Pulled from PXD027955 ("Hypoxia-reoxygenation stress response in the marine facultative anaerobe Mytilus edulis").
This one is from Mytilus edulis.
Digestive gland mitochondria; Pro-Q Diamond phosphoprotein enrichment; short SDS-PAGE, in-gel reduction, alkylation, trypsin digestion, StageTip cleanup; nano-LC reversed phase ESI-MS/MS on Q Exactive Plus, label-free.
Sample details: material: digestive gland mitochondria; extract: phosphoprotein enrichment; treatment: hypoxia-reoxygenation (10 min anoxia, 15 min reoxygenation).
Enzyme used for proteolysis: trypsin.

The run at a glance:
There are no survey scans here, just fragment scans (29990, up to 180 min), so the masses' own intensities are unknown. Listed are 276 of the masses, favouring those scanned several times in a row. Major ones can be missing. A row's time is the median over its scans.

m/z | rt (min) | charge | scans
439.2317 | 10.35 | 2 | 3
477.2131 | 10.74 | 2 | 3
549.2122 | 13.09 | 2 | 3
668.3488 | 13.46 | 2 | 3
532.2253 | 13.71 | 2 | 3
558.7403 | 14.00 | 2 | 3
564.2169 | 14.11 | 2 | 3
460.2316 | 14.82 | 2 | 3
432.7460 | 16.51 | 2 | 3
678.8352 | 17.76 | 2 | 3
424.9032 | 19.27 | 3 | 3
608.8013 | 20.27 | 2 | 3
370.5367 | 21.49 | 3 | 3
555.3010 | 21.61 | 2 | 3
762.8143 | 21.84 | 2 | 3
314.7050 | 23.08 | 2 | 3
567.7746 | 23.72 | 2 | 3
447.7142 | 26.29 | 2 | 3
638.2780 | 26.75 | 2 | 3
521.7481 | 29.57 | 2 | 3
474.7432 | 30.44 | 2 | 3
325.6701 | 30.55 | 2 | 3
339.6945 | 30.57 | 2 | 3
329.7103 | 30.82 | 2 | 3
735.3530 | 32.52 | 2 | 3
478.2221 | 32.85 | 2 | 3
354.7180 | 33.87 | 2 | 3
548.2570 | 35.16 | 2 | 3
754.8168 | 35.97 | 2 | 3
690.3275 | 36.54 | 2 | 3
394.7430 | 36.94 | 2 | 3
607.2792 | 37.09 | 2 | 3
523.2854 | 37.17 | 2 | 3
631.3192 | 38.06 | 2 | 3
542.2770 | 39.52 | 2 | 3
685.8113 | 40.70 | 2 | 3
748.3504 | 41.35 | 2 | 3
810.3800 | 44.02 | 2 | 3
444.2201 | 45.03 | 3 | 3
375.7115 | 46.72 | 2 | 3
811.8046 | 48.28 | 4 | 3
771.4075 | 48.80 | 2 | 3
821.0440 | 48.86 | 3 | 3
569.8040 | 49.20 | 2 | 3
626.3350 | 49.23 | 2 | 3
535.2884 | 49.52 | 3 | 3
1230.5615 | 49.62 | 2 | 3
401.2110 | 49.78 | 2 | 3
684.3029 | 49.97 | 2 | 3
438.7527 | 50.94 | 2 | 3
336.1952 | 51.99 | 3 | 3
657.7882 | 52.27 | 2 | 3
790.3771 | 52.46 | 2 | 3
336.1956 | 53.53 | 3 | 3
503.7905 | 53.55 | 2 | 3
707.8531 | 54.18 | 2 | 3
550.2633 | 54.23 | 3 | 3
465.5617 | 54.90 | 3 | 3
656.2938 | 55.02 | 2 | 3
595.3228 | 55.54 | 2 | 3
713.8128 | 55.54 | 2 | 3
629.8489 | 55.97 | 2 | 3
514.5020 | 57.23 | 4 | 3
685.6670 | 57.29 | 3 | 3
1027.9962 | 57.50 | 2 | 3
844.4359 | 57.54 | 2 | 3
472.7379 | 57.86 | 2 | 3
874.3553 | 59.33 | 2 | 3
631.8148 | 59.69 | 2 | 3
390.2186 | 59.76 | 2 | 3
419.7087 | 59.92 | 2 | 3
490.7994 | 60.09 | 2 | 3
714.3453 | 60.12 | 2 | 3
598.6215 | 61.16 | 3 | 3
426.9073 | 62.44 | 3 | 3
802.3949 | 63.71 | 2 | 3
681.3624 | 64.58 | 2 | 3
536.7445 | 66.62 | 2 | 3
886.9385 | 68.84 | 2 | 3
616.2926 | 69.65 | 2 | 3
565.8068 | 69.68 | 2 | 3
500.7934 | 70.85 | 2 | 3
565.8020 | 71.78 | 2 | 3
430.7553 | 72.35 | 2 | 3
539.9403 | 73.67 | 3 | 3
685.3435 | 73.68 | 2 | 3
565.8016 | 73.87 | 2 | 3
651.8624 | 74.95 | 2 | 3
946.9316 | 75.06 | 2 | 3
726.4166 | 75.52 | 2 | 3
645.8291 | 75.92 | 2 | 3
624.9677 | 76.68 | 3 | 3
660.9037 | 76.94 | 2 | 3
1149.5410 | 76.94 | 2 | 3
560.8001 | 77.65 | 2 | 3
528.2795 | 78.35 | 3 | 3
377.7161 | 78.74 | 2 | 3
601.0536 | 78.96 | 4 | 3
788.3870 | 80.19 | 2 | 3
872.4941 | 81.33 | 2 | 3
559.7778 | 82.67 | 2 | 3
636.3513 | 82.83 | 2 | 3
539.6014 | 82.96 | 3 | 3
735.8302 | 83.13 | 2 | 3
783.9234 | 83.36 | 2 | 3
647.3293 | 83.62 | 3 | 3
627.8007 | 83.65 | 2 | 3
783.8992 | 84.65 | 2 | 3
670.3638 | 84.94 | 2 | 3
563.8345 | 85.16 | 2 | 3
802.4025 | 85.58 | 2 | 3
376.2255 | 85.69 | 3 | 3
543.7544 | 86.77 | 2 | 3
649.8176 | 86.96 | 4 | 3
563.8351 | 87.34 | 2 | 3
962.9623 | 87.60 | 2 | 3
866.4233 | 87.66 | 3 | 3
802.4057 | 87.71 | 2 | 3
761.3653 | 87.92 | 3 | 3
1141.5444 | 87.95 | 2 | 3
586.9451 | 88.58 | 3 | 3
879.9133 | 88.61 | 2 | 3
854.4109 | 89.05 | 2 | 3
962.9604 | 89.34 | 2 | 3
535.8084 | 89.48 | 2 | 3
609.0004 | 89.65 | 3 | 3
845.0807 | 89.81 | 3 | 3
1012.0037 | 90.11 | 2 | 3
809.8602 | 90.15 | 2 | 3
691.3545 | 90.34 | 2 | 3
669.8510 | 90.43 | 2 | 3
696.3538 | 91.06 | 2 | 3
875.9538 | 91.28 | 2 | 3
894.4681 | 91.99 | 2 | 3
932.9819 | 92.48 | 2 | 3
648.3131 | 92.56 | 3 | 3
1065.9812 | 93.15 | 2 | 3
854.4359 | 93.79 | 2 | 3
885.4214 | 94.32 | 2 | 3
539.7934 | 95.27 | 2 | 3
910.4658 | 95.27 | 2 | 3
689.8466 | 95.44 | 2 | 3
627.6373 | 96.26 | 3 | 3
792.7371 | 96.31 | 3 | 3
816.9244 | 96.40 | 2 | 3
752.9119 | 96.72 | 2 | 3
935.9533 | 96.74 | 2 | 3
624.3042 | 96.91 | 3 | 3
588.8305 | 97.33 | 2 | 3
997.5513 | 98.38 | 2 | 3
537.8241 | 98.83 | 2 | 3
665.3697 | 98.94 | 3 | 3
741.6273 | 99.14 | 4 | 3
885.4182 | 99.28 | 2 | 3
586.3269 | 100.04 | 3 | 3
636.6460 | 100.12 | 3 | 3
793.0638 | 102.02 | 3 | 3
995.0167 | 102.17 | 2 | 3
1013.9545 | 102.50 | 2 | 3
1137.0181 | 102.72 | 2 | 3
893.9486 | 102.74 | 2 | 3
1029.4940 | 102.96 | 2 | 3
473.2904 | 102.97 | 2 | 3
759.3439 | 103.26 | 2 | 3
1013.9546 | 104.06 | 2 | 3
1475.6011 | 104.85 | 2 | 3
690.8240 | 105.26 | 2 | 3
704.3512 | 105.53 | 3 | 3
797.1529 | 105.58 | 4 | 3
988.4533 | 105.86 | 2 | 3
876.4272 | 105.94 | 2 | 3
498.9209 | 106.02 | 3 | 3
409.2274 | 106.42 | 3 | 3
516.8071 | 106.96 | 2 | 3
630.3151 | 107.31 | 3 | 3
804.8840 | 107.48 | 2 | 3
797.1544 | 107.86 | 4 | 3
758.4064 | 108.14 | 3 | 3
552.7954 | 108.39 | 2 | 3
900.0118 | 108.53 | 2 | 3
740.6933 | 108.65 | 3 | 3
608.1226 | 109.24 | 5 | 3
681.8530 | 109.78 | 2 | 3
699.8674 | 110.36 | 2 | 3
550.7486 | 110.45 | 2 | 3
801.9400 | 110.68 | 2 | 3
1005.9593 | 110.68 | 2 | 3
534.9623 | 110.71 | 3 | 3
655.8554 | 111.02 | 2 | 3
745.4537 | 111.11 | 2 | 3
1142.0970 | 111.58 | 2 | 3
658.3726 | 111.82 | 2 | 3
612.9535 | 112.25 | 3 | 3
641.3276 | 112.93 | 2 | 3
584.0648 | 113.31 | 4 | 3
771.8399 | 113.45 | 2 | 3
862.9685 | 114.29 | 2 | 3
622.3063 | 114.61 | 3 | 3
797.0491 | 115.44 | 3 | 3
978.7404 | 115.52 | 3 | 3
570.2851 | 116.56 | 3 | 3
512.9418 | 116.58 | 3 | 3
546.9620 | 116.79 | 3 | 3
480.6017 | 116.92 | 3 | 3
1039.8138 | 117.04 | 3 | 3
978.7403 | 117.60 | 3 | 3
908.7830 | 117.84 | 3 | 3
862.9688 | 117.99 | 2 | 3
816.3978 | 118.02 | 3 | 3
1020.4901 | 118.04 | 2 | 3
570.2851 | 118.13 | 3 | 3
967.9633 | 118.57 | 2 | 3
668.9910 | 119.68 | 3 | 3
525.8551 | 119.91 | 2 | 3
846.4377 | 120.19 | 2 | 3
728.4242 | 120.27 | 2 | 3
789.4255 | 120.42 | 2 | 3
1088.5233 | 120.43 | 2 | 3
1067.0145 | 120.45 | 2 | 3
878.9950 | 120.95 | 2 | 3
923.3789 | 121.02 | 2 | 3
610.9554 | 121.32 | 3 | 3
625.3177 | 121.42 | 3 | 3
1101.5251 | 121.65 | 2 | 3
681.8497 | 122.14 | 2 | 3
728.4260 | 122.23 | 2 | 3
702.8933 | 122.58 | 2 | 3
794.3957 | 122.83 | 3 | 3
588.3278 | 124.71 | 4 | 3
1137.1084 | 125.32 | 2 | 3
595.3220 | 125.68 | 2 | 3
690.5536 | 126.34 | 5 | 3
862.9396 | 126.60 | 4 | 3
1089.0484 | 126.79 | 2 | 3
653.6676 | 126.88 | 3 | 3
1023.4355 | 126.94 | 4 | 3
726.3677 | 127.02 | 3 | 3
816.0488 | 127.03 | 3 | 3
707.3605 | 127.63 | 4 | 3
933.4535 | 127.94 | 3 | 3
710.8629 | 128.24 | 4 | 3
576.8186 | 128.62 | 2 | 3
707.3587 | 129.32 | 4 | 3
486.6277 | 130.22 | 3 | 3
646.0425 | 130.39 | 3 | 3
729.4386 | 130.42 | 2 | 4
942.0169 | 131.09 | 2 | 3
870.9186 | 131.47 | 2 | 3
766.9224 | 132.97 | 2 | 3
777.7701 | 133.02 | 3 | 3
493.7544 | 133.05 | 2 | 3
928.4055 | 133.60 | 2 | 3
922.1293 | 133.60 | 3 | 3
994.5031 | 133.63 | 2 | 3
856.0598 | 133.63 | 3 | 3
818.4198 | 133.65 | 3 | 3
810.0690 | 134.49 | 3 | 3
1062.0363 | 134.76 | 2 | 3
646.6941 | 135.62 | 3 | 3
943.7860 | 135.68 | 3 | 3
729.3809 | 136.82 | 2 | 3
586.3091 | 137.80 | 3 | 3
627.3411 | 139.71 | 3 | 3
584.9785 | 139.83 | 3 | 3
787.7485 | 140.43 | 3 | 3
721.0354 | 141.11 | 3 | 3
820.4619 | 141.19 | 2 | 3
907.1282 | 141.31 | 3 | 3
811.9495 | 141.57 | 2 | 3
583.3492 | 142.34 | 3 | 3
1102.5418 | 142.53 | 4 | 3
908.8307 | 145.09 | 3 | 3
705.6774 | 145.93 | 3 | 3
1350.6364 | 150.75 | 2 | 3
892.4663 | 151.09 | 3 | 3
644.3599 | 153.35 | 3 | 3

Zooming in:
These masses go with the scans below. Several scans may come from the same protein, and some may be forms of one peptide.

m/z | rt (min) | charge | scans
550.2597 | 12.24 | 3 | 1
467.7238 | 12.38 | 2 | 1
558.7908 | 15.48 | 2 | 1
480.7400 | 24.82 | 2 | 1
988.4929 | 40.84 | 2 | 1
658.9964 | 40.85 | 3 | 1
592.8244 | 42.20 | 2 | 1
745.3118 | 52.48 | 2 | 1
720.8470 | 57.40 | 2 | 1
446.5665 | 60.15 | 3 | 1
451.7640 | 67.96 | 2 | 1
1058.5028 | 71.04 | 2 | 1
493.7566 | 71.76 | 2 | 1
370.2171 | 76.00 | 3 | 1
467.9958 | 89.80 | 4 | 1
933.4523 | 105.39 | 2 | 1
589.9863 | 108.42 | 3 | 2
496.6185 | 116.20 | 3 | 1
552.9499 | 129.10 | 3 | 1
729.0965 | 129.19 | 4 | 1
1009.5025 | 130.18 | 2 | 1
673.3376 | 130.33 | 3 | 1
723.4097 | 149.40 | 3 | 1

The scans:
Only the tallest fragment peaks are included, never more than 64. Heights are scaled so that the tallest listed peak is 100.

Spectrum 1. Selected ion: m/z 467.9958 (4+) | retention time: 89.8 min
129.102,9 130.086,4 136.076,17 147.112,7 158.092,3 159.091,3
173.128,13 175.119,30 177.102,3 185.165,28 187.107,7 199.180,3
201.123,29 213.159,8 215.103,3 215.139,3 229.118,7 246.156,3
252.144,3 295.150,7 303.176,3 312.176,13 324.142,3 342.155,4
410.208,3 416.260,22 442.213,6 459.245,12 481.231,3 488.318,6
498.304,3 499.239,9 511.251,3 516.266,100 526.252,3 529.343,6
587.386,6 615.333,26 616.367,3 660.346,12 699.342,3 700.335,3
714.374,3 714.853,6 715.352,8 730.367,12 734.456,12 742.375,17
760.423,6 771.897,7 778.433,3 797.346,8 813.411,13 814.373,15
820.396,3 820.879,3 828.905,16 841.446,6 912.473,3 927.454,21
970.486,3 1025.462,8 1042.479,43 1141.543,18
Annotation: y1 (175.119), y2 (312.176), y3 (459.245), y4 (516.266), y5 (615.333), y6 (730.367), y12^2+ (714.853), y14^2+ (828.905), b2 (213.159), y1-17 (158.092), y2-17 (295.150), y4-17 (499.239), y14-17^2+ (820.396), a2 (185.165), int(VD-28) (187.107), int(DI-28) (201.123), int(VD) (215.103), int(DI) (229.118), int(GFH) (342.155), int(DILR) (498.304), y12^2+ isotope (715.352)
First choice: IVDILRDEANDVGFHR (99%)
From: CASP2 (MEDL_4902, A0A8S3PZP5)

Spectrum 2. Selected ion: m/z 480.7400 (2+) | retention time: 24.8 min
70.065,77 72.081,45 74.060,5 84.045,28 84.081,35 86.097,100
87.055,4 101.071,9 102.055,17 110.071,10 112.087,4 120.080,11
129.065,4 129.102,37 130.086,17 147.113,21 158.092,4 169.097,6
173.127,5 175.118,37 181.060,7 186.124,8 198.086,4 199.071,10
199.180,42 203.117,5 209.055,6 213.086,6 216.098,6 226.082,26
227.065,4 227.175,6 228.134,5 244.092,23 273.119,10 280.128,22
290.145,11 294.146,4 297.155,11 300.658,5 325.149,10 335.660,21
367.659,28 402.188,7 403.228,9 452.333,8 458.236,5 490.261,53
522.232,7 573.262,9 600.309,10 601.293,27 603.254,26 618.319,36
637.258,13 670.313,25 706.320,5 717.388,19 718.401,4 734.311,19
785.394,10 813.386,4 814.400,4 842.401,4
Annotation: y1 (175.118), y2 (290.145), y3 (403.228), y4 (490.261), y5 (618.319), y6 (717.388), b2 (244.092), y1-17 (158.092), y2-17 (273.119), y5-18 (600.309), y5-17 (601.293), y5-18^2+ (300.658), y7-17 (814.400), b2-18 (226.082), b2-17 (227.065), b3-18 (325.149), a1 (102.055), a2 (216.098), int(VQ) (228.134), V immonium (72.081), E-18 immonium (84.045), L/I immonium (86.097), N immonium (87.055), Q immonium (101.071), R-17 immonium (112.087)
First choice: ENVQSIDR (99%)
From: TROVE2 (MEDL_36959, A0A8S3ST50)

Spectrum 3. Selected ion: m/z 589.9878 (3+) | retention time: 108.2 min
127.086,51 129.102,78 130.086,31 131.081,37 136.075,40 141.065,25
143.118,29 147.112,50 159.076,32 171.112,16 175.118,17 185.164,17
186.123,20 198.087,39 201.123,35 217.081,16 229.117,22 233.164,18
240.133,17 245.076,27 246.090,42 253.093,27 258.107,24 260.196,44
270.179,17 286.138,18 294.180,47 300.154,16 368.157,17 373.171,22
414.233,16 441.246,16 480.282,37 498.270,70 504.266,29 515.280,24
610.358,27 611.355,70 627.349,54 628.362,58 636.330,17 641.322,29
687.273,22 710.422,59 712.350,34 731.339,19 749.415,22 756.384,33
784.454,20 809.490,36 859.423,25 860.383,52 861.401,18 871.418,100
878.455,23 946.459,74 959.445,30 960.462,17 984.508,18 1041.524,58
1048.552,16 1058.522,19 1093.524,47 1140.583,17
Annotation: y1 (147.112), y2 (260.196), y4 (480.282), y5 (627.349), y6 (756.384), y7 (871.418), y8 (984.508), y9 (1041.524), y10 (1140.583), b2 (186.123), b4 (414.233), b5 (515.280), b6 (628.362), b8 (784.454), y1-18 (129.102), y1-17 (130.086), b6-18 (610.358), b10-17^2+ (498.270), b12-17^2+ (636.330), int(IVG) (270.179), int(GLD) (286.138), int(FGY) (368.157), Y immonium (136.075)
First choice: GKEVTIVGLDEFGYLK (99%)
From: HLCS (MEDL_61780, A0A8S3V5B8)
Probable second peptide in the scan: GTGSAADLFSFAHDEIK (3+), giving b2 (159.076), y4 (504.266), y5 (641.322), y7 (859.423), y8 (946.459), y9 (1093.524)

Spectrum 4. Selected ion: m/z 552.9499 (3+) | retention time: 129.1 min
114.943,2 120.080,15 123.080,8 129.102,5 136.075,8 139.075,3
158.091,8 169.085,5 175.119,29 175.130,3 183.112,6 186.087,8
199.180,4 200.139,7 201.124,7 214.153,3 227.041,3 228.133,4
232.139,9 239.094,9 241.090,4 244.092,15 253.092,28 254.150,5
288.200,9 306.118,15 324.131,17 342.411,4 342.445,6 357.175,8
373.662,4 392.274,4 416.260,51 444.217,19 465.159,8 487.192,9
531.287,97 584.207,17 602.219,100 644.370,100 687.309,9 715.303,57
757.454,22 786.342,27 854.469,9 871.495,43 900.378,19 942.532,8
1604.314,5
Annotation: y1 (175.119), y2 (288.200), y3 (416.260), y4 (531.287), y5 (644.370), y6 (757.454), y7 (871.495), y8 (942.532), b2 (253.092), b3 (324.131), b4 (487.192), b5 (602.219), b6 (715.303), b7 (786.342), b8 (900.378), y1-17 (158.091), y7-17 (854.469), b3-18 (306.118), b5-18 (584.207), a6 (687.309), int(AN) (186.087), int(NL-28) (200.139), int(NL) (228.133), int(DQ) (244.092), int(LDQ) (357.175), int(DAYD) (465.159), Y immonium (136.075)
First choice: HDAYDIANLLDQIR (99%)
From: non-specific serine/threonine protein kinase (MEDL_29255, A0A8S3S356)

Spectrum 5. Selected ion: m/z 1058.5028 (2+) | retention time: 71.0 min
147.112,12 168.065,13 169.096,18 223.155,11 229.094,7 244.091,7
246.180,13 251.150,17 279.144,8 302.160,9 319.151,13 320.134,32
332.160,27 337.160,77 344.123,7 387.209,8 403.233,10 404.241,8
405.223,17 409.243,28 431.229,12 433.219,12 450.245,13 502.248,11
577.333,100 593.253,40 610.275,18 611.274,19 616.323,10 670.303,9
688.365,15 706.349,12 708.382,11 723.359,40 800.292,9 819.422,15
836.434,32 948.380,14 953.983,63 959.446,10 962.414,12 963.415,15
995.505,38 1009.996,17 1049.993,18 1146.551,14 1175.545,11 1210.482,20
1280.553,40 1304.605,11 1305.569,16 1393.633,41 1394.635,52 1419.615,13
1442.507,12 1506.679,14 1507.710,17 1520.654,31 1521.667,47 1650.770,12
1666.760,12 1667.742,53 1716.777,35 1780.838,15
Annotation: y1 (147.112), y2 (246.180), y3 (409.243), y5 (577.333), y11 (1280.553), y12 (1393.633), y14 (1666.760), b3 (337.160), b4 (450.245), b5 (610.275), b6 (723.359), b7 (836.434), y6-18 (688.365), y8-18 (963.415), b3-18 (319.151), b3-17 (320.134), b4-17 (433.219), b5-17 (593.253), b7-17 (819.422), prec-17^2+ (1049.993), int(PA) (169.096), int(HL-28) (223.155), int(NN) (229.094), int(HL) (251.150), int(PAY) (332.160), int(PAYV) (431.229), y12 isotope (1394.635)
First choice: QAHLC[Carbamidomethyl]ILANNC[Carbamidomethyl]DEPAYVK (99%)
From: 40S ribosomal protein S12 (MEDL_8657, A0A8S3QDN3)

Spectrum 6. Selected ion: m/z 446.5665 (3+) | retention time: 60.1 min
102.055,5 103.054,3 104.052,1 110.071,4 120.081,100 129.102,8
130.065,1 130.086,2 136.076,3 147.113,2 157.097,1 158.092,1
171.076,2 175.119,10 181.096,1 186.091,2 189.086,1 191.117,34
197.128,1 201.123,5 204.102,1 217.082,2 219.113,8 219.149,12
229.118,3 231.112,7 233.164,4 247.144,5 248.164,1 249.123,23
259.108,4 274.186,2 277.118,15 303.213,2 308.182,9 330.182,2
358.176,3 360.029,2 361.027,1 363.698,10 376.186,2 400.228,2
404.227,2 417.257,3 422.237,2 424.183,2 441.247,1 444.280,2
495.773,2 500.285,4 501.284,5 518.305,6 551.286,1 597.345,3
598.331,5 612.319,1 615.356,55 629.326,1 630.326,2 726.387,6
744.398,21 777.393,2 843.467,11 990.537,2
Annotation: y1 (175.119), y2 (303.213), y3 (417.257), y4 (518.305), y5 (615.356), y5^2+ (308.182), y6 (744.398), y7 (843.467), y7^2+ (422.237), y8 (990.537), y8^2+ (495.773), b2 (219.113), y1-17 (158.092), y3-17 (400.228), y5-18 (597.345), y5-17 (598.331), y6-18 (726.387), y6-18^2+ (363.698), y9-18^2+ (551.286), a2 (191.117), int(VE-28) (201.123), int(FV-28) (219.149), int(VE) (229.118), int(FV) (247.144), int(FE-28) (249.123), int(FE-18) (259.108), int(FE) (277.118), int(EFV-18) (358.176), int(EFV) (376.186), int(FEF) (424.183), int(PTNK) (441.247), E immonium (102.055), F immonium (120.081)
First choice: AFEFVEPTNKR (99%)
From: TROVE2 (MEDL_36959, A0A8S3ST50)

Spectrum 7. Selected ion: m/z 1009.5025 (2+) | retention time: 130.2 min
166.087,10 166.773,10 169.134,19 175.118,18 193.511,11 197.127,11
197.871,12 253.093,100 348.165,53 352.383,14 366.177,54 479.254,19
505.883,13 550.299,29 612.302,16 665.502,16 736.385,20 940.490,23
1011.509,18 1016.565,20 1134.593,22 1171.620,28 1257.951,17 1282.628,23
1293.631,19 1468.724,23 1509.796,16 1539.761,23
Annotation: y5 (612.302), y8 (940.490), y11 (1282.628), y12 (1468.724), y13 (1539.761), b2 (253.093), b3 (366.177), b4 (479.254), b5 (550.299), b6 (736.385), b3-18 (348.165)
First choice: HDILAWLNDSIQTNYSK (90%)
From: Microtubule-associated protein RP/EB family member 1 (MEDL_23786, A0A8S3RY54)

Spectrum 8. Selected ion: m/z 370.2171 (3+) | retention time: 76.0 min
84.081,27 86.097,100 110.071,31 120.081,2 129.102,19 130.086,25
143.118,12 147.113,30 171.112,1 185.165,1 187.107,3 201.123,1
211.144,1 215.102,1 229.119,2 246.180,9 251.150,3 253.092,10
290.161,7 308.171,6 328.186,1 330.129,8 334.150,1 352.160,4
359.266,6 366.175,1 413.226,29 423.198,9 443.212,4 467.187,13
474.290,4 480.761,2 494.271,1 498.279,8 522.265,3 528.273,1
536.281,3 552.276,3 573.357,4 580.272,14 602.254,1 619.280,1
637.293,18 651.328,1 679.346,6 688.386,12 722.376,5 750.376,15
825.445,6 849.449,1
Annotation: y1 (147.113), y2 (246.180), y3 (359.266), y4 (474.290), y5 (573.357), y6 (688.386), y7 (825.445), y7^2+ (413.226), y9^2+ (498.279), b2 (171.112), b5 (536.281), b7 (750.376), y1-18 (129.102), y1-17 (130.086), a2 (143.118), int(DV-28) (187.107), int(DL-28) (201.123), int(DV) (215.102), int(DL) (229.119), int(LH) (251.150), int(HD) (253.092), int(GLH) (308.171), int(VDL) (328.186), int(DVD) (330.129), int(HDV) (352.160), int(LHD) (366.175), int(GLHD) (423.198), int(DVDL) (443.212), int(HDVD) (467.187), K-17 immonium (84.081), L/I immonium (86.097), H immonium (110.071)
First choice: LGLHDVDLVK (99%)
From: UspA domain-containing protein (MEDL_8814, A0A8S3QCG3)

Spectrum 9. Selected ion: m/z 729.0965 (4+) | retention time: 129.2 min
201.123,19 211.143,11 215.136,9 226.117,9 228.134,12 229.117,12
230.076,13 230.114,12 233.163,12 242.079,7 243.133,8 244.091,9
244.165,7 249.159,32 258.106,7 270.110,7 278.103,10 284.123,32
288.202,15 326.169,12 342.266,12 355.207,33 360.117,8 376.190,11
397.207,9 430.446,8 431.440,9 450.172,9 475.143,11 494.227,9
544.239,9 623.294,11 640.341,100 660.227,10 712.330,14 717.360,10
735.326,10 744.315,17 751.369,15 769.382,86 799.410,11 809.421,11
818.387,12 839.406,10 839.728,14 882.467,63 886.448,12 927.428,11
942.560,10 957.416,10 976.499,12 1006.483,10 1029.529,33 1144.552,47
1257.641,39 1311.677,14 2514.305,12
Annotation: y3 (355.207), y6 (640.341), y7 (769.382), y8 (882.467), y9 (1029.529), y10 (1144.552), y11 (1257.641), b3 (284.123), b4 (397.207), y2-17 (201.123), y7-18 (751.369), y7-18^2+ (376.190), int(PL) (211.143), int(EV) (229.117), int(DN) (230.076), int(QE-28) (230.114), int(LE) (243.133), int(DQ) (244.091), int(QE) (258.106), int(DPL) (326.169), int(PM[Oxidation]DDNA) (660.227)
First choice: ADPLPM[Oxidation]DDNAKDQEVLDFLEGVEHAK at M+1 (85%)
From: TROVE2 (MEDL_36959, A0A8S3ST50)

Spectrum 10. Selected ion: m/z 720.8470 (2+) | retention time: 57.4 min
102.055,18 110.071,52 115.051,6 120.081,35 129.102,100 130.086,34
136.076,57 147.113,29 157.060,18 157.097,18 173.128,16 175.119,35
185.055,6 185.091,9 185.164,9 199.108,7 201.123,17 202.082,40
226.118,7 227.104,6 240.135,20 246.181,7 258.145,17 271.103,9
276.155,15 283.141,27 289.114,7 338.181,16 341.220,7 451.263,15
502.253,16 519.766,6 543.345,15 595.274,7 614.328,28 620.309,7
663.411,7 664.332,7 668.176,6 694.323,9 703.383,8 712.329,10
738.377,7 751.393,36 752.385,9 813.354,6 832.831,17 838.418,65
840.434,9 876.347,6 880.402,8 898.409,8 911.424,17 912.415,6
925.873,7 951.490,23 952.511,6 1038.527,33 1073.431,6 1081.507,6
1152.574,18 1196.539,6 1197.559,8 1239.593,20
Annotation: y1 (175.119), y2 (338.181), y3 (451.263), y4 (614.328), y5 (751.393), y6 (838.418), y7 (951.490), y8 (1038.527), y8^2+ (519.766), y9 (1152.574), y10 (1239.593), y10^2+ (620.309), b2 (202.082), b3 (289.114), b2-17 (185.055), b3-18 (271.103), prec-17^2+ (712.329), H immonium (110.071), Y immonium (136.076)
First choice: SNSNSLSHYLYR (99%)
From: THD domain-containing protein (MEDL_16828, A0A8S3QZT2)
Probable second peptide in the scan: ISTDALHC[Carbamidomethyl]PTVVK (2+), giving y1 (147.113), b2 (201.123), y2 (246.181), y5 (543.345), y6 (703.383), b7 (738.377), y7 (840.434), b8 (898.409)

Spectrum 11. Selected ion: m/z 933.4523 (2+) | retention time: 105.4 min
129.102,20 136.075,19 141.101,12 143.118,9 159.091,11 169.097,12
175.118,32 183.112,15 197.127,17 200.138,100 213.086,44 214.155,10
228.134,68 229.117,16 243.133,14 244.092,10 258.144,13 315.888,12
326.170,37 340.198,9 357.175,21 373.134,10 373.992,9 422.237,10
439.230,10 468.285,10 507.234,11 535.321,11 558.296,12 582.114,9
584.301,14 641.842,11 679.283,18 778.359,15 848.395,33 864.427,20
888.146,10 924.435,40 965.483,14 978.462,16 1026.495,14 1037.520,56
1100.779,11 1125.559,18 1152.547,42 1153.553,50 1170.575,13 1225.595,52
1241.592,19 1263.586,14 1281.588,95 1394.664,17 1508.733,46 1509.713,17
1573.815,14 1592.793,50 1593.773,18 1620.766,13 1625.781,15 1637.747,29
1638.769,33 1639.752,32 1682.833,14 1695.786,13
Annotation: y1 (175.118), y3 (439.230), y7 (924.435), y8 (1037.520), y9 (1152.547), y10 (1281.588), y11 (1394.664), y13 (1637.747), b2 (228.134), b3 (357.175), b5 (584.301), y10-18 (1263.586), a2 (200.138), int(DI) (229.117), int(IE) (243.133), int(EN) (244.092), int(NEE) (373.134), Y immonium (136.075), y9 isotope (1153.553)
First choice: NIENIEDINEELYTR at M+1 (99%)
From: CASP2 (MEDL_4902, A0A8S3PZP5)

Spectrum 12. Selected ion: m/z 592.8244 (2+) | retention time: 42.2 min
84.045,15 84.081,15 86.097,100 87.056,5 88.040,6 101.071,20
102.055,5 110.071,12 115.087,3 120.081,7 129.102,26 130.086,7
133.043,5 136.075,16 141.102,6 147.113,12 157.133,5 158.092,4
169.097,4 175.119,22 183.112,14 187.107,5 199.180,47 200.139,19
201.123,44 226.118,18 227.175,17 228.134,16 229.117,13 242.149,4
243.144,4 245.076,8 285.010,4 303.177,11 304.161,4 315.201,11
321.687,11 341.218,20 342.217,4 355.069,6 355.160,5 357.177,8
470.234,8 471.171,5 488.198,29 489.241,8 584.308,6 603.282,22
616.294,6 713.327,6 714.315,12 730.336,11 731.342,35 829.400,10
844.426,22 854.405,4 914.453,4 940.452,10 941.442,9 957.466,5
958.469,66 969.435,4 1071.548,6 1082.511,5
Annotation: y1 (175.119), y2 (303.177), y4 (489.241), y5 (603.282), y6 (731.342), y7 (844.426), y8 (958.469), y9 (1071.548), b2 (227.175), b3 (341.218), y1-17 (158.092), y6-18 (713.327), y6-17 (714.315), y8-18 (940.452), y8-17 (941.442), a2 (199.180), prec-17^2+ (584.308), int(IN-28) (200.139), int(IN) (228.134), int(IQ) (242.149), int(NIQN) (470.234), E-18 immonium (84.045), L/I immonium (86.097), N immonium (87.056), Q immonium (101.071), E immonium (102.055)
First choice: IINIQNGEQR (99%)
From: GDAP1 (MEDL_21237, A0A8S3RJJ6)
Probable second peptide in the scan: DLQVNKPQED (2+), giving b2 (229.117), b3 (357.177), y4 (488.198), y5 (616.294), y6 (730.336), y7 (829.400), y8 (957.466)

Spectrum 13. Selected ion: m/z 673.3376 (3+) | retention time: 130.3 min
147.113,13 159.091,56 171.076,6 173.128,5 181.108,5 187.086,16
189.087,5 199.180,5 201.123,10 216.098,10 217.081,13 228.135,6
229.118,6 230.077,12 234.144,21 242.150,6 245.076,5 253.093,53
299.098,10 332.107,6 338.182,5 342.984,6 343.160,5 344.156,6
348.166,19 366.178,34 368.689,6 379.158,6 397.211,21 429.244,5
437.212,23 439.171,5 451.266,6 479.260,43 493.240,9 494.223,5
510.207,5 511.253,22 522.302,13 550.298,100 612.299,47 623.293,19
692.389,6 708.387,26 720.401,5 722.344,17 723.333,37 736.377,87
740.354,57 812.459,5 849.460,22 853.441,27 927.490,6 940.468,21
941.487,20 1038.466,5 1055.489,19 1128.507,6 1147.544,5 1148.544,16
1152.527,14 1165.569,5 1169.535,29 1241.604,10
The same neutral mass as scan 7, in a different charge state and at about the same time. The peaks in common include that scan's b2, b3, b4, b5, b6 and y5.
Annotation: y1 (147.113), y2 (234.144), y3 (397.211), y4 (511.253), y5 (612.299), y6 (740.354), y7 (853.441), y8 (940.468), y9 (1055.489), y10 (1169.535), b2 (253.093), b3 (366.178), b4 (479.260), b5 (550.298), b6 (736.377), b6^2+ (368.689), b7 (849.460), b10 (1165.569), y4-18 (493.240), y4-17 (494.223), y6-18 (722.344), y6-17 (723.333), y9-17 (1038.466), y10-17 (1152.527), b3-18 (348.166), b10-18 (1147.544), b10-17 (1148.544), a3 (338.182), a4 (451.266), a5 (522.302), int(SI-28) (173.128), int(SI) (201.123), int(TN) (216.098), int(LN) (228.135), int(DI) (229.118), int(ND) (230.077), int(IQ) (242.150), int(LND) (343.160), int(QTN) (344.156), int(TNY) (379.158), W immonium (159.091)
First choice: HDILAWLNDSIQTNYSK (99%)
From: Microtubule-associated protein RP/EB family member 1 (MEDL_23786, A0A8S3RY54)

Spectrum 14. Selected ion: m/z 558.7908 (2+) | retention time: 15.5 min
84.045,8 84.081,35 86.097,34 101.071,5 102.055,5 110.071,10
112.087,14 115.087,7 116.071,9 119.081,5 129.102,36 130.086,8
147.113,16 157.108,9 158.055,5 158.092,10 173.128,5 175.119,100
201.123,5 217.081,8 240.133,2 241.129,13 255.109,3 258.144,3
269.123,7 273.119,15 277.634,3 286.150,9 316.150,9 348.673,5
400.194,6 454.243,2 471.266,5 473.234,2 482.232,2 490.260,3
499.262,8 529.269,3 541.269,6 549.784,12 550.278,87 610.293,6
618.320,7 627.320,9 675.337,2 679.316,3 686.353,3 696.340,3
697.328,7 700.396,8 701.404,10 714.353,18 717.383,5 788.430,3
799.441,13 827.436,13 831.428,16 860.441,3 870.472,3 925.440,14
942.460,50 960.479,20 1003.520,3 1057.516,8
Relative to scan 2, the neutral mass is about 156.10 Da heavier. Recurring here: that scan's y1, y4, y5 and y6. Shifted by that mass: scan 2's b2 to 400.194 (b3 here).
Annotation: y1 (175.119), y4 (490.260), y5 (618.320), y6 (717.383), y7 (831.428), y8 (960.479), b2 (286.150), b3 (400.194), b4 (499.262), b5 (627.320), b6 (714.353), b7 (827.436), b8 (942.460), y1-18 (157.108), y1-17 (158.092), y2-17 (273.119), y4-17 (473.234), b2-17 (269.123), b4-17 (482.232), b4-18^2+ (241.129), b5-17 (610.293), b6-18 (696.340), b6-17 (697.328), b6-18^2+ (348.673), b8-17 (925.440), a4 (471.266), a6 (686.353), a7 (799.441), prec-18^2+ (549.784), prec-17^2+ (550.278), int(SI-28) (173.128), int(SI) (201.123), int(SID) (316.150), E-18 immonium (84.045), L/I immonium (86.097), Q immonium (101.071), E immonium (102.055), R-17 immonium (112.087)
First choice: RENVQSIDR (99%)
From: TROVE2 (MEDL_36959, A0A8S3ST50)

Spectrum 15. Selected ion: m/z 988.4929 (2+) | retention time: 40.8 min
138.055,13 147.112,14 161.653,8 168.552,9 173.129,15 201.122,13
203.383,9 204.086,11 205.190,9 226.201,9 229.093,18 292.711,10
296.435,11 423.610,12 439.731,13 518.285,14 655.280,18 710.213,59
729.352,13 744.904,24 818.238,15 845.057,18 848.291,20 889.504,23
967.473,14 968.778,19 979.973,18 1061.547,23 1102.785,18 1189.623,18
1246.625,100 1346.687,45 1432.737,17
Annotation: y1 (147.112), y4 (518.285), y8 (889.504), y10 (1061.547), y12 (1189.623), y13 (1246.625), y15 (1432.737), b2 (201.122), b7 (729.352), a2 (173.129)
First choice: TVNNNSVGGAGDSGKVEELK at M+1 (90%)
From: Microtubule-associated protein RP/EB family member 1 (MEDL_23786, A0A8S3RY54)

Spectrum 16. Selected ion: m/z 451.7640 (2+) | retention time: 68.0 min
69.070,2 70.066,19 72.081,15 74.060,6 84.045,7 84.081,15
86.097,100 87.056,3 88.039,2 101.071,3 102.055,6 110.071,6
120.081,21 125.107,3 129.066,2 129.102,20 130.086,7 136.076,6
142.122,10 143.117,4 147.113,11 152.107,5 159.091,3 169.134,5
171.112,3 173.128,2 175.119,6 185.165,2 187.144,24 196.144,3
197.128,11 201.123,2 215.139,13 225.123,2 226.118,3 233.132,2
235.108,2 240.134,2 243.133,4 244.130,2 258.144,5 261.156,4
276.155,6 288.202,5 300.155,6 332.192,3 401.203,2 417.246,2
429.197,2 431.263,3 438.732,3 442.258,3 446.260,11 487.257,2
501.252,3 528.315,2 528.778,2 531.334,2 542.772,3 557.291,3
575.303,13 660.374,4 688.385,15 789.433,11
Annotation: y1 (147.113), y2 (276.155), y4 (446.260), y5 (575.303), y6 (688.385), y7 (789.433), b2 (215.139), y1-18 (129.102), y1-17 (130.086), y2-18 (258.144), y5-18 (557.291), b2-18 (197.128), a2 (187.144), int(GL-28) (143.117), int(GL) (171.112), int(IE-18) (225.123), int(IE) (243.133), int(IEG) (300.155), int(TIEG) (401.203), int(EGLE) (429.197), T immonium (74.060), E-18 immonium (84.045), K-17 immonium (84.081), L/I immonium (86.097), E immonium (102.055)
First choice: LTIEGLEK (99%)
From: Microtubule-associated protein RP/EB family member 1 (MEDL_23786, A0A8S3RY54)

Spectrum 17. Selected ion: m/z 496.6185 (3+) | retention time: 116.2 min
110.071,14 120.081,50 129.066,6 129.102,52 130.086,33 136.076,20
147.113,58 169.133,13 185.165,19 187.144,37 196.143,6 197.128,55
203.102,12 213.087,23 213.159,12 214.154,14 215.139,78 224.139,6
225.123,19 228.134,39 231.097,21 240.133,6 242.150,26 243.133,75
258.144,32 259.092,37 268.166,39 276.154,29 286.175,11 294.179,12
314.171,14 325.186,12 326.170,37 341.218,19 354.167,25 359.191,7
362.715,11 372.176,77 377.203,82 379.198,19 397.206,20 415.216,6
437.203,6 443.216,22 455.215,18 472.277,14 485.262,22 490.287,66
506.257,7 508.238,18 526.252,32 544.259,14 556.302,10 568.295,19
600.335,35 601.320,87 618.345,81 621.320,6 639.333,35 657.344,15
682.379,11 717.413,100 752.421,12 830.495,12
Annotation: -
First choice: none found

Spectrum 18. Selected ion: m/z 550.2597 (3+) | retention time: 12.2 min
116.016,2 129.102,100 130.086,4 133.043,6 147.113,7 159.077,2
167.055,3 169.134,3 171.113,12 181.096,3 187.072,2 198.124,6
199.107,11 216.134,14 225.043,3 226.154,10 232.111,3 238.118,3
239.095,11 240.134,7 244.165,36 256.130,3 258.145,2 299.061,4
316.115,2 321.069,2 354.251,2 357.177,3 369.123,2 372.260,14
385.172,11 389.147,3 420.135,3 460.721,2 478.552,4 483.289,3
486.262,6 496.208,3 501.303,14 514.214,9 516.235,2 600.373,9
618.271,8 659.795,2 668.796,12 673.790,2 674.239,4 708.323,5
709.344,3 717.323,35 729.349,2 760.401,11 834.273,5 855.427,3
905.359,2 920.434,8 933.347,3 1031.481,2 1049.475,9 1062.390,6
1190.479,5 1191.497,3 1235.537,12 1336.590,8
Annotation: y1 (147.113), y2 (244.165), y3 (372.260), y4 (501.303), y5 (600.373), y6 (760.401), y7 (920.434), y7^2+ (460.721), y8 (1049.475), y10 (1235.537), y10^2+ (618.271), y11 (1336.590), y11^2+ (668.796), y12^2+ (717.323), y12^3+ (478.552), b2 (216.134), y1-18 (129.102), y1-17 (130.086), y2-18 (226.154), y3-18 (354.251), y4-18 (483.289), y8-18^2+ (516.235), y11-18^2+ (659.795), y12-18^2+ (708.323), b2-18 (198.124), b2-17 (199.107), int(TG) (159.077), int(GE) (187.072), int(PTG-18) (238.118), int(EK-18) (240.134), int(PTG) (256.130), int(EK) (258.145), int(GEE) (316.115), int(C[Carbamidomethyl]C[Carbamidomethyl]) (321.069), int(PTGE) (385.172), int(C[Carbamidomethyl]VE) (389.147), int(C[Carbamidomethyl]C[Carbamidomethyl]V) (420.135), int(PTGEE) (514.214), C(cam) immonium (133.043)
First choice: SKPTGEEC[Carbamidomethyl]C[Carbamidomethyl]VEKPK (99%)
From: THD domain-containing protein (MEDL_16828, A0A8S3QZT2)

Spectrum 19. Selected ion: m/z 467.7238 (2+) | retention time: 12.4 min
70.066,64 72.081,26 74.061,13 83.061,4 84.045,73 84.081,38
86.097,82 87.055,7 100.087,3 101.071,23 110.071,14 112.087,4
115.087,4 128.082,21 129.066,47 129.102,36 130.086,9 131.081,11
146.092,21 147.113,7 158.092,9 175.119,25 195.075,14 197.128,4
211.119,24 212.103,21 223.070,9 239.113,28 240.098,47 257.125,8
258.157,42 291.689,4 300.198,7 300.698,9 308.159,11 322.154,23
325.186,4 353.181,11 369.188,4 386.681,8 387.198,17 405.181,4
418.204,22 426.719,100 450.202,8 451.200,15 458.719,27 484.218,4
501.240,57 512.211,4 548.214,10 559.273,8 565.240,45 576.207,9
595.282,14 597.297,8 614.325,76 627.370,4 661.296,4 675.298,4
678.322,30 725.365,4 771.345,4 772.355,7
Annotation: y1 (175.119), y2 (322.154), y3 (451.200), y4 (565.240), y5 (678.322), b2 (257.125), y1-17 (158.092), y2-64 (258.157), y3-64 (387.198), y4-64 (501.240), y4-17 (548.214), y5-64 (614.325), y5-17 (661.296), b2-18 (239.113), b2-17 (240.098), b3-17 (353.181), b5-18 (595.282), a1 (101.071), prec-18^2+ (458.719), E-18 immonium (84.045), L/I immonium (86.097), N immonium (87.055), R-17 immonium (112.087)
First choice: QQLNEM[Oxidation]R (95%)
From: Microtubule-associated protein RP/EB family member 1 (MEDL_23786, A0A8S3RY54)

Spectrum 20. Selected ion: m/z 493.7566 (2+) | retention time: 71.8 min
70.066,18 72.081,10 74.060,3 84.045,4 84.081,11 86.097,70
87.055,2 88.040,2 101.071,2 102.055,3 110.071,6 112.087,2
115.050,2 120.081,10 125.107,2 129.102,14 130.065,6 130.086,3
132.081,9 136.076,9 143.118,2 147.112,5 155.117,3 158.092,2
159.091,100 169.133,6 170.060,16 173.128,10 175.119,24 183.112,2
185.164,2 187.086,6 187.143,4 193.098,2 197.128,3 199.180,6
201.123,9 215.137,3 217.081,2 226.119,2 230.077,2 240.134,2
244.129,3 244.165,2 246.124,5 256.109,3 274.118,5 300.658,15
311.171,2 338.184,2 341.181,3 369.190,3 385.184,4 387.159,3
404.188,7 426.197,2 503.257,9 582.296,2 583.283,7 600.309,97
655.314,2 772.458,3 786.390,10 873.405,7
Annotation: y1 (175.119), y3 (404.188), y4 (503.257), y5 (600.309), y5^2+ (300.658), y6 (786.390), b2 (201.123), y1-17 (158.092), y3-17 (387.159), y5-18 (582.296), y5-17 (583.283), y6-17^2+ (385.184), b2-18 (183.112), b3-18 (369.190), a2 (173.128), int(PV-28) (169.133), int(PV) (197.128), int(ND) (230.077), int(SW-28) (246.124), int(SW-18) (256.109), int(SW) (274.118), int(PVN) (311.171), int(PVND) (426.197), P immonium (70.066), V immonium (72.081), L/I immonium (86.097), N immonium (87.055), D immonium (88.040), R-17 immonium (112.087), W immonium (159.091)
First choice: LSWPVNDR (99%)
From: TROVE2 (MEDL_36959, A0A8S3ST50)

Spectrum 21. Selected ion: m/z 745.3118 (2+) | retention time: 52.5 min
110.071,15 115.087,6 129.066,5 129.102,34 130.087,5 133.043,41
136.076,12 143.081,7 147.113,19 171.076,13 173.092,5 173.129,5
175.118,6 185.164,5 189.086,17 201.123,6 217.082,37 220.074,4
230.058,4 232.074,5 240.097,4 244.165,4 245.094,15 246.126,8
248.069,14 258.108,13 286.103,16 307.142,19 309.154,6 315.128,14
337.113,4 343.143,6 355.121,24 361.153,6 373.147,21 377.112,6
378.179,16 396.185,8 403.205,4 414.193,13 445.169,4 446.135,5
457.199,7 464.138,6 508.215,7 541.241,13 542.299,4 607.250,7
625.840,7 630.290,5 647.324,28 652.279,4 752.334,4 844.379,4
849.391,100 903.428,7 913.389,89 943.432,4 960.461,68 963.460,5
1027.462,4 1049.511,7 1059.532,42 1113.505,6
Annotation: y1 (147.113), y2 (307.142), y3 (378.179), y4 (541.241), y7 (913.389), y7^2+ (457.199), y9 (1113.505), b2 (217.082), b3 (377.112), y1-18 (129.102), y1-17 (130.087), y3-17 (361.153), y5-17 (652.279), y6-64 (752.334), y7-64 (849.391), y9-64 (1049.511), b4-18 (446.135), a2 (189.086), int(PM[Oxidation]QYA) (607.250), C(cam) immonium (133.043), Y immonium (136.076)
First choice: TDC[Carbamidomethyl]SLPM[Oxidation]QYAC[Carbamidomethyl]K (99%)
From: TROVE2 (MEDL_36959, A0A8S3ST50)

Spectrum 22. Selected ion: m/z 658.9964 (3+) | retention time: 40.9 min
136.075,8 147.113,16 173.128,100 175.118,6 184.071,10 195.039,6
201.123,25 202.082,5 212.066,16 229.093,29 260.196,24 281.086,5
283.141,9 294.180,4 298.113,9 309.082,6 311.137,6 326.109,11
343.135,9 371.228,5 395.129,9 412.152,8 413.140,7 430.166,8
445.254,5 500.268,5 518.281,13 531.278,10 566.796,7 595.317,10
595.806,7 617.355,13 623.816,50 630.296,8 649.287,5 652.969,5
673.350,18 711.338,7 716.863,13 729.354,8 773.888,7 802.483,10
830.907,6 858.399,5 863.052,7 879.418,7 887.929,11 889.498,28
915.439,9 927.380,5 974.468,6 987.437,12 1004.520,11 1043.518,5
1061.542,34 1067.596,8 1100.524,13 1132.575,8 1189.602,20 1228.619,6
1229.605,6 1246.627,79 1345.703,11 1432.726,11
Annotation: y1 (147.113), y2 (260.196), y4 (518.281), y5 (617.355), y8 (889.498), y8^2+ (445.254), y9 (1004.520), y10 (1061.542), y10^2+ (531.278), y11 (1132.575), y11^2+ (566.796), y12 (1189.602), y13 (1246.627), y13^2+ (623.816), y14 (1345.703), y14^2+ (673.350), y15 (1432.726), y15^2+ (716.863), y16^2+ (773.888), y17^2+ (830.907), y18^2+ (887.929), b2 (201.123), b7 (729.354), b18^2+ (858.399), y3-18 (371.228), y4-18 (500.268), y13-18 (1228.619), y13-17 (1229.605), y18-17^2+ (879.418), b7-18 (711.338), a2 (173.128), int(NS-18) (184.071), int(NS) (202.082), int(NN) (229.093), int(NNN) (343.135), int(NNNS) (430.166)
First choice: TVNNNSVGGAGDSGKVEELK (99%)
From: Microtubule-associated protein RP/EB family member 1 (MEDL_23786, A0A8S3RY54)

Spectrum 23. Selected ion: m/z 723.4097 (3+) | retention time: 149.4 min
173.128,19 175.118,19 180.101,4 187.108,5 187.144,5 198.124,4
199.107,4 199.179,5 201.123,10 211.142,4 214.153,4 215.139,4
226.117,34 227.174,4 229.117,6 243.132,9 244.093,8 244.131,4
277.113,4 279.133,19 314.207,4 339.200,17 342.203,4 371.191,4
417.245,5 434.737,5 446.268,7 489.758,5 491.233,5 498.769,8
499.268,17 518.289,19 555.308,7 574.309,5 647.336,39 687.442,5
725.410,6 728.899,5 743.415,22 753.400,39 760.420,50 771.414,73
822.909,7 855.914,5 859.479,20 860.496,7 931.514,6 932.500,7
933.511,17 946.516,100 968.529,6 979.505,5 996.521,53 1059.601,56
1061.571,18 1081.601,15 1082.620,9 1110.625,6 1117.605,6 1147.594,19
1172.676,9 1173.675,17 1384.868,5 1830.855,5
Annotation: y1 (175.118), y3 (417.245), y4 (518.289), y5 (647.336), y6 (760.420), y7 (859.479), y8 (946.516), y9 (1059.601), y10 (1172.676), b6 (771.414), b7^2+ (434.737), b8 (996.521), b8^2+ (498.769), b9^2+ (555.308), b6-18 (753.400), b8-17 (979.505), b8-18^2+ (489.758), a6 (743.415), a8 (968.529), int(LS-28) (173.128), int(SV) (187.108), int(TL-28) (187.144), int(PQ-28) (198.124), int(IL-28) (199.179), int(LS) (201.123), int(PL) (211.142), int(TL) (215.139), int(PQ) (226.117), int(IL) (227.174), int(LE) (243.132), int(ILS) (314.207), int(PQI) (339.200), int(VLE) (342.203)
First choice: EQRPLFPQILSVLETLER (99%)
From: non-specific serine/threonine protein kinase (MEDL_29255, A0A8S3S356)

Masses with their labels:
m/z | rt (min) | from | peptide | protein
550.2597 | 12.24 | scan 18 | SKPTGEEC[Carbamidomethyl]C[Carbamidomethyl]VEKPK | THD domain-containing protein (A0A8S3QZT2)
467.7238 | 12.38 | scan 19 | QQLNEM[Oxidation]R | Microtubule-associated protein RP/EB family member 1 (A0A8S3RY54)
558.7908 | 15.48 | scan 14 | RENVQSIDR | TROVE2 (A0A8S3ST50)
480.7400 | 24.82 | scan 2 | ENVQSIDR | TROVE2 (A0A8S3ST50)
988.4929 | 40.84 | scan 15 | TVNNNSVGGAGDSGKVEELK at M+1 | Microtubule-associated protein RP/EB family member 1 (A0A8S3RY54)
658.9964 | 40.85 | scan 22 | TVNNNSVGGAGDSGKVEELK | Microtubule-associated protein RP/EB family member 1 (A0A8S3RY54)
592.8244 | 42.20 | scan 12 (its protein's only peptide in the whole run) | IINIQNGEQR | GDAP1 (A0A8S3RJJ6) (rests on one peptide)
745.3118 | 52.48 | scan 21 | TDC[Carbamidomethyl]SLPM[Oxidation]QYAC[Carbamidomethyl]K | TROVE2 (A0A8S3ST50)
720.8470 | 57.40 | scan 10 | SNSNSLSHYLYR | THD domain-containing protein (A0A8S3QZT2)
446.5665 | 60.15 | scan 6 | AFEFVEPTNKR | TROVE2 (A0A8S3ST50)
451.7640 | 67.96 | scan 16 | LTIEGLEK | Microtubule-associated protein RP/EB family member 1 (A0A8S3RY54)
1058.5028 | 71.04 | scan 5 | QAHLC[Carbamidomethyl]ILANNC[Carbamidomethyl]DEPAYVK | 40S ribosomal protein S12 (A0A8S3QDN3)
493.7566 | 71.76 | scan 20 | LSWPVNDR | TROVE2 (A0A8S3ST50)
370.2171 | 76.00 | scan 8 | LGLHDVDLVK | UspA domain-containing protein (A0A8S3QCG3)
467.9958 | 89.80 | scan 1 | IVDILRDEANDVGFHR | CASP2 (A0A8S3PZP5)
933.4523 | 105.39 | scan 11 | NIENIEDINEELYTR at M+1 | CASP2 (A0A8S3PZP5)
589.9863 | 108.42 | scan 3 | GKEVTIVGLDEFGYLK | HLCS (A0A8S3V5B8)
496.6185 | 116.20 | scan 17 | no label | -
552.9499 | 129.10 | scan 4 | HDAYDIANLLDQIR | non-specific serine/threonine protein kinase (A0A8S3S356)
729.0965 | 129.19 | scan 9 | ADPLPM[Oxidation]DDNAKDQEVLDFLEGVEHAK at M+1 | TROVE2 (A0A8S3ST50)
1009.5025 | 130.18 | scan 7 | HDILAWLNDSIQTNYSK | Microtubule-associated protein RP/EB family member 1 (A0A8S3RY54)
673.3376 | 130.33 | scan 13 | HDILAWLNDSIQTNYSK | Microtubule-associated protein RP/EB family member 1 (A0A8S3RY54)
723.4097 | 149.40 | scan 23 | EQRPLFPQILSVLETLER | non-specific serine/threonine protein kinase (A0A8S3S356)

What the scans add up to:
- Scans 1 and 11: 2 peptides of CASP2 (MEDL_4902, A0A8S3PZP5). These scans cover residues 19-33 and 220-235 of its 448 residues.
- Scans 2, 6, 9, 14, 20 and 21: 6 peptides of TROVE2 (MEDL_36959, A0A8S3ST50). These scans cover residues 63-71, 218-243, 354-361, 373-383 and 459-470 of its 553 residues.
- Scans 4 and 23: 2 peptides of non-specific serine/threonine protein kinase (MEDL_29255, A0A8S3S356). These scans cover residues 16-29 and 670-687 of its 738 residues.
- Scans 7, 13, 15, 16, 19 and 22: 4 peptides of Microtubule-associated protein RP/EB family member 1 (MEDL_23786, A0A8S3RY54). These scans cover residues 221-237 and 381-415 of its 473 residues.
- Scans 10 and 18: 2 peptides of THD domain-containing protein (MEDL_16828, A0A8S3QZT2). These scans cover residues 134-147 and 259-270 of its 345 residues.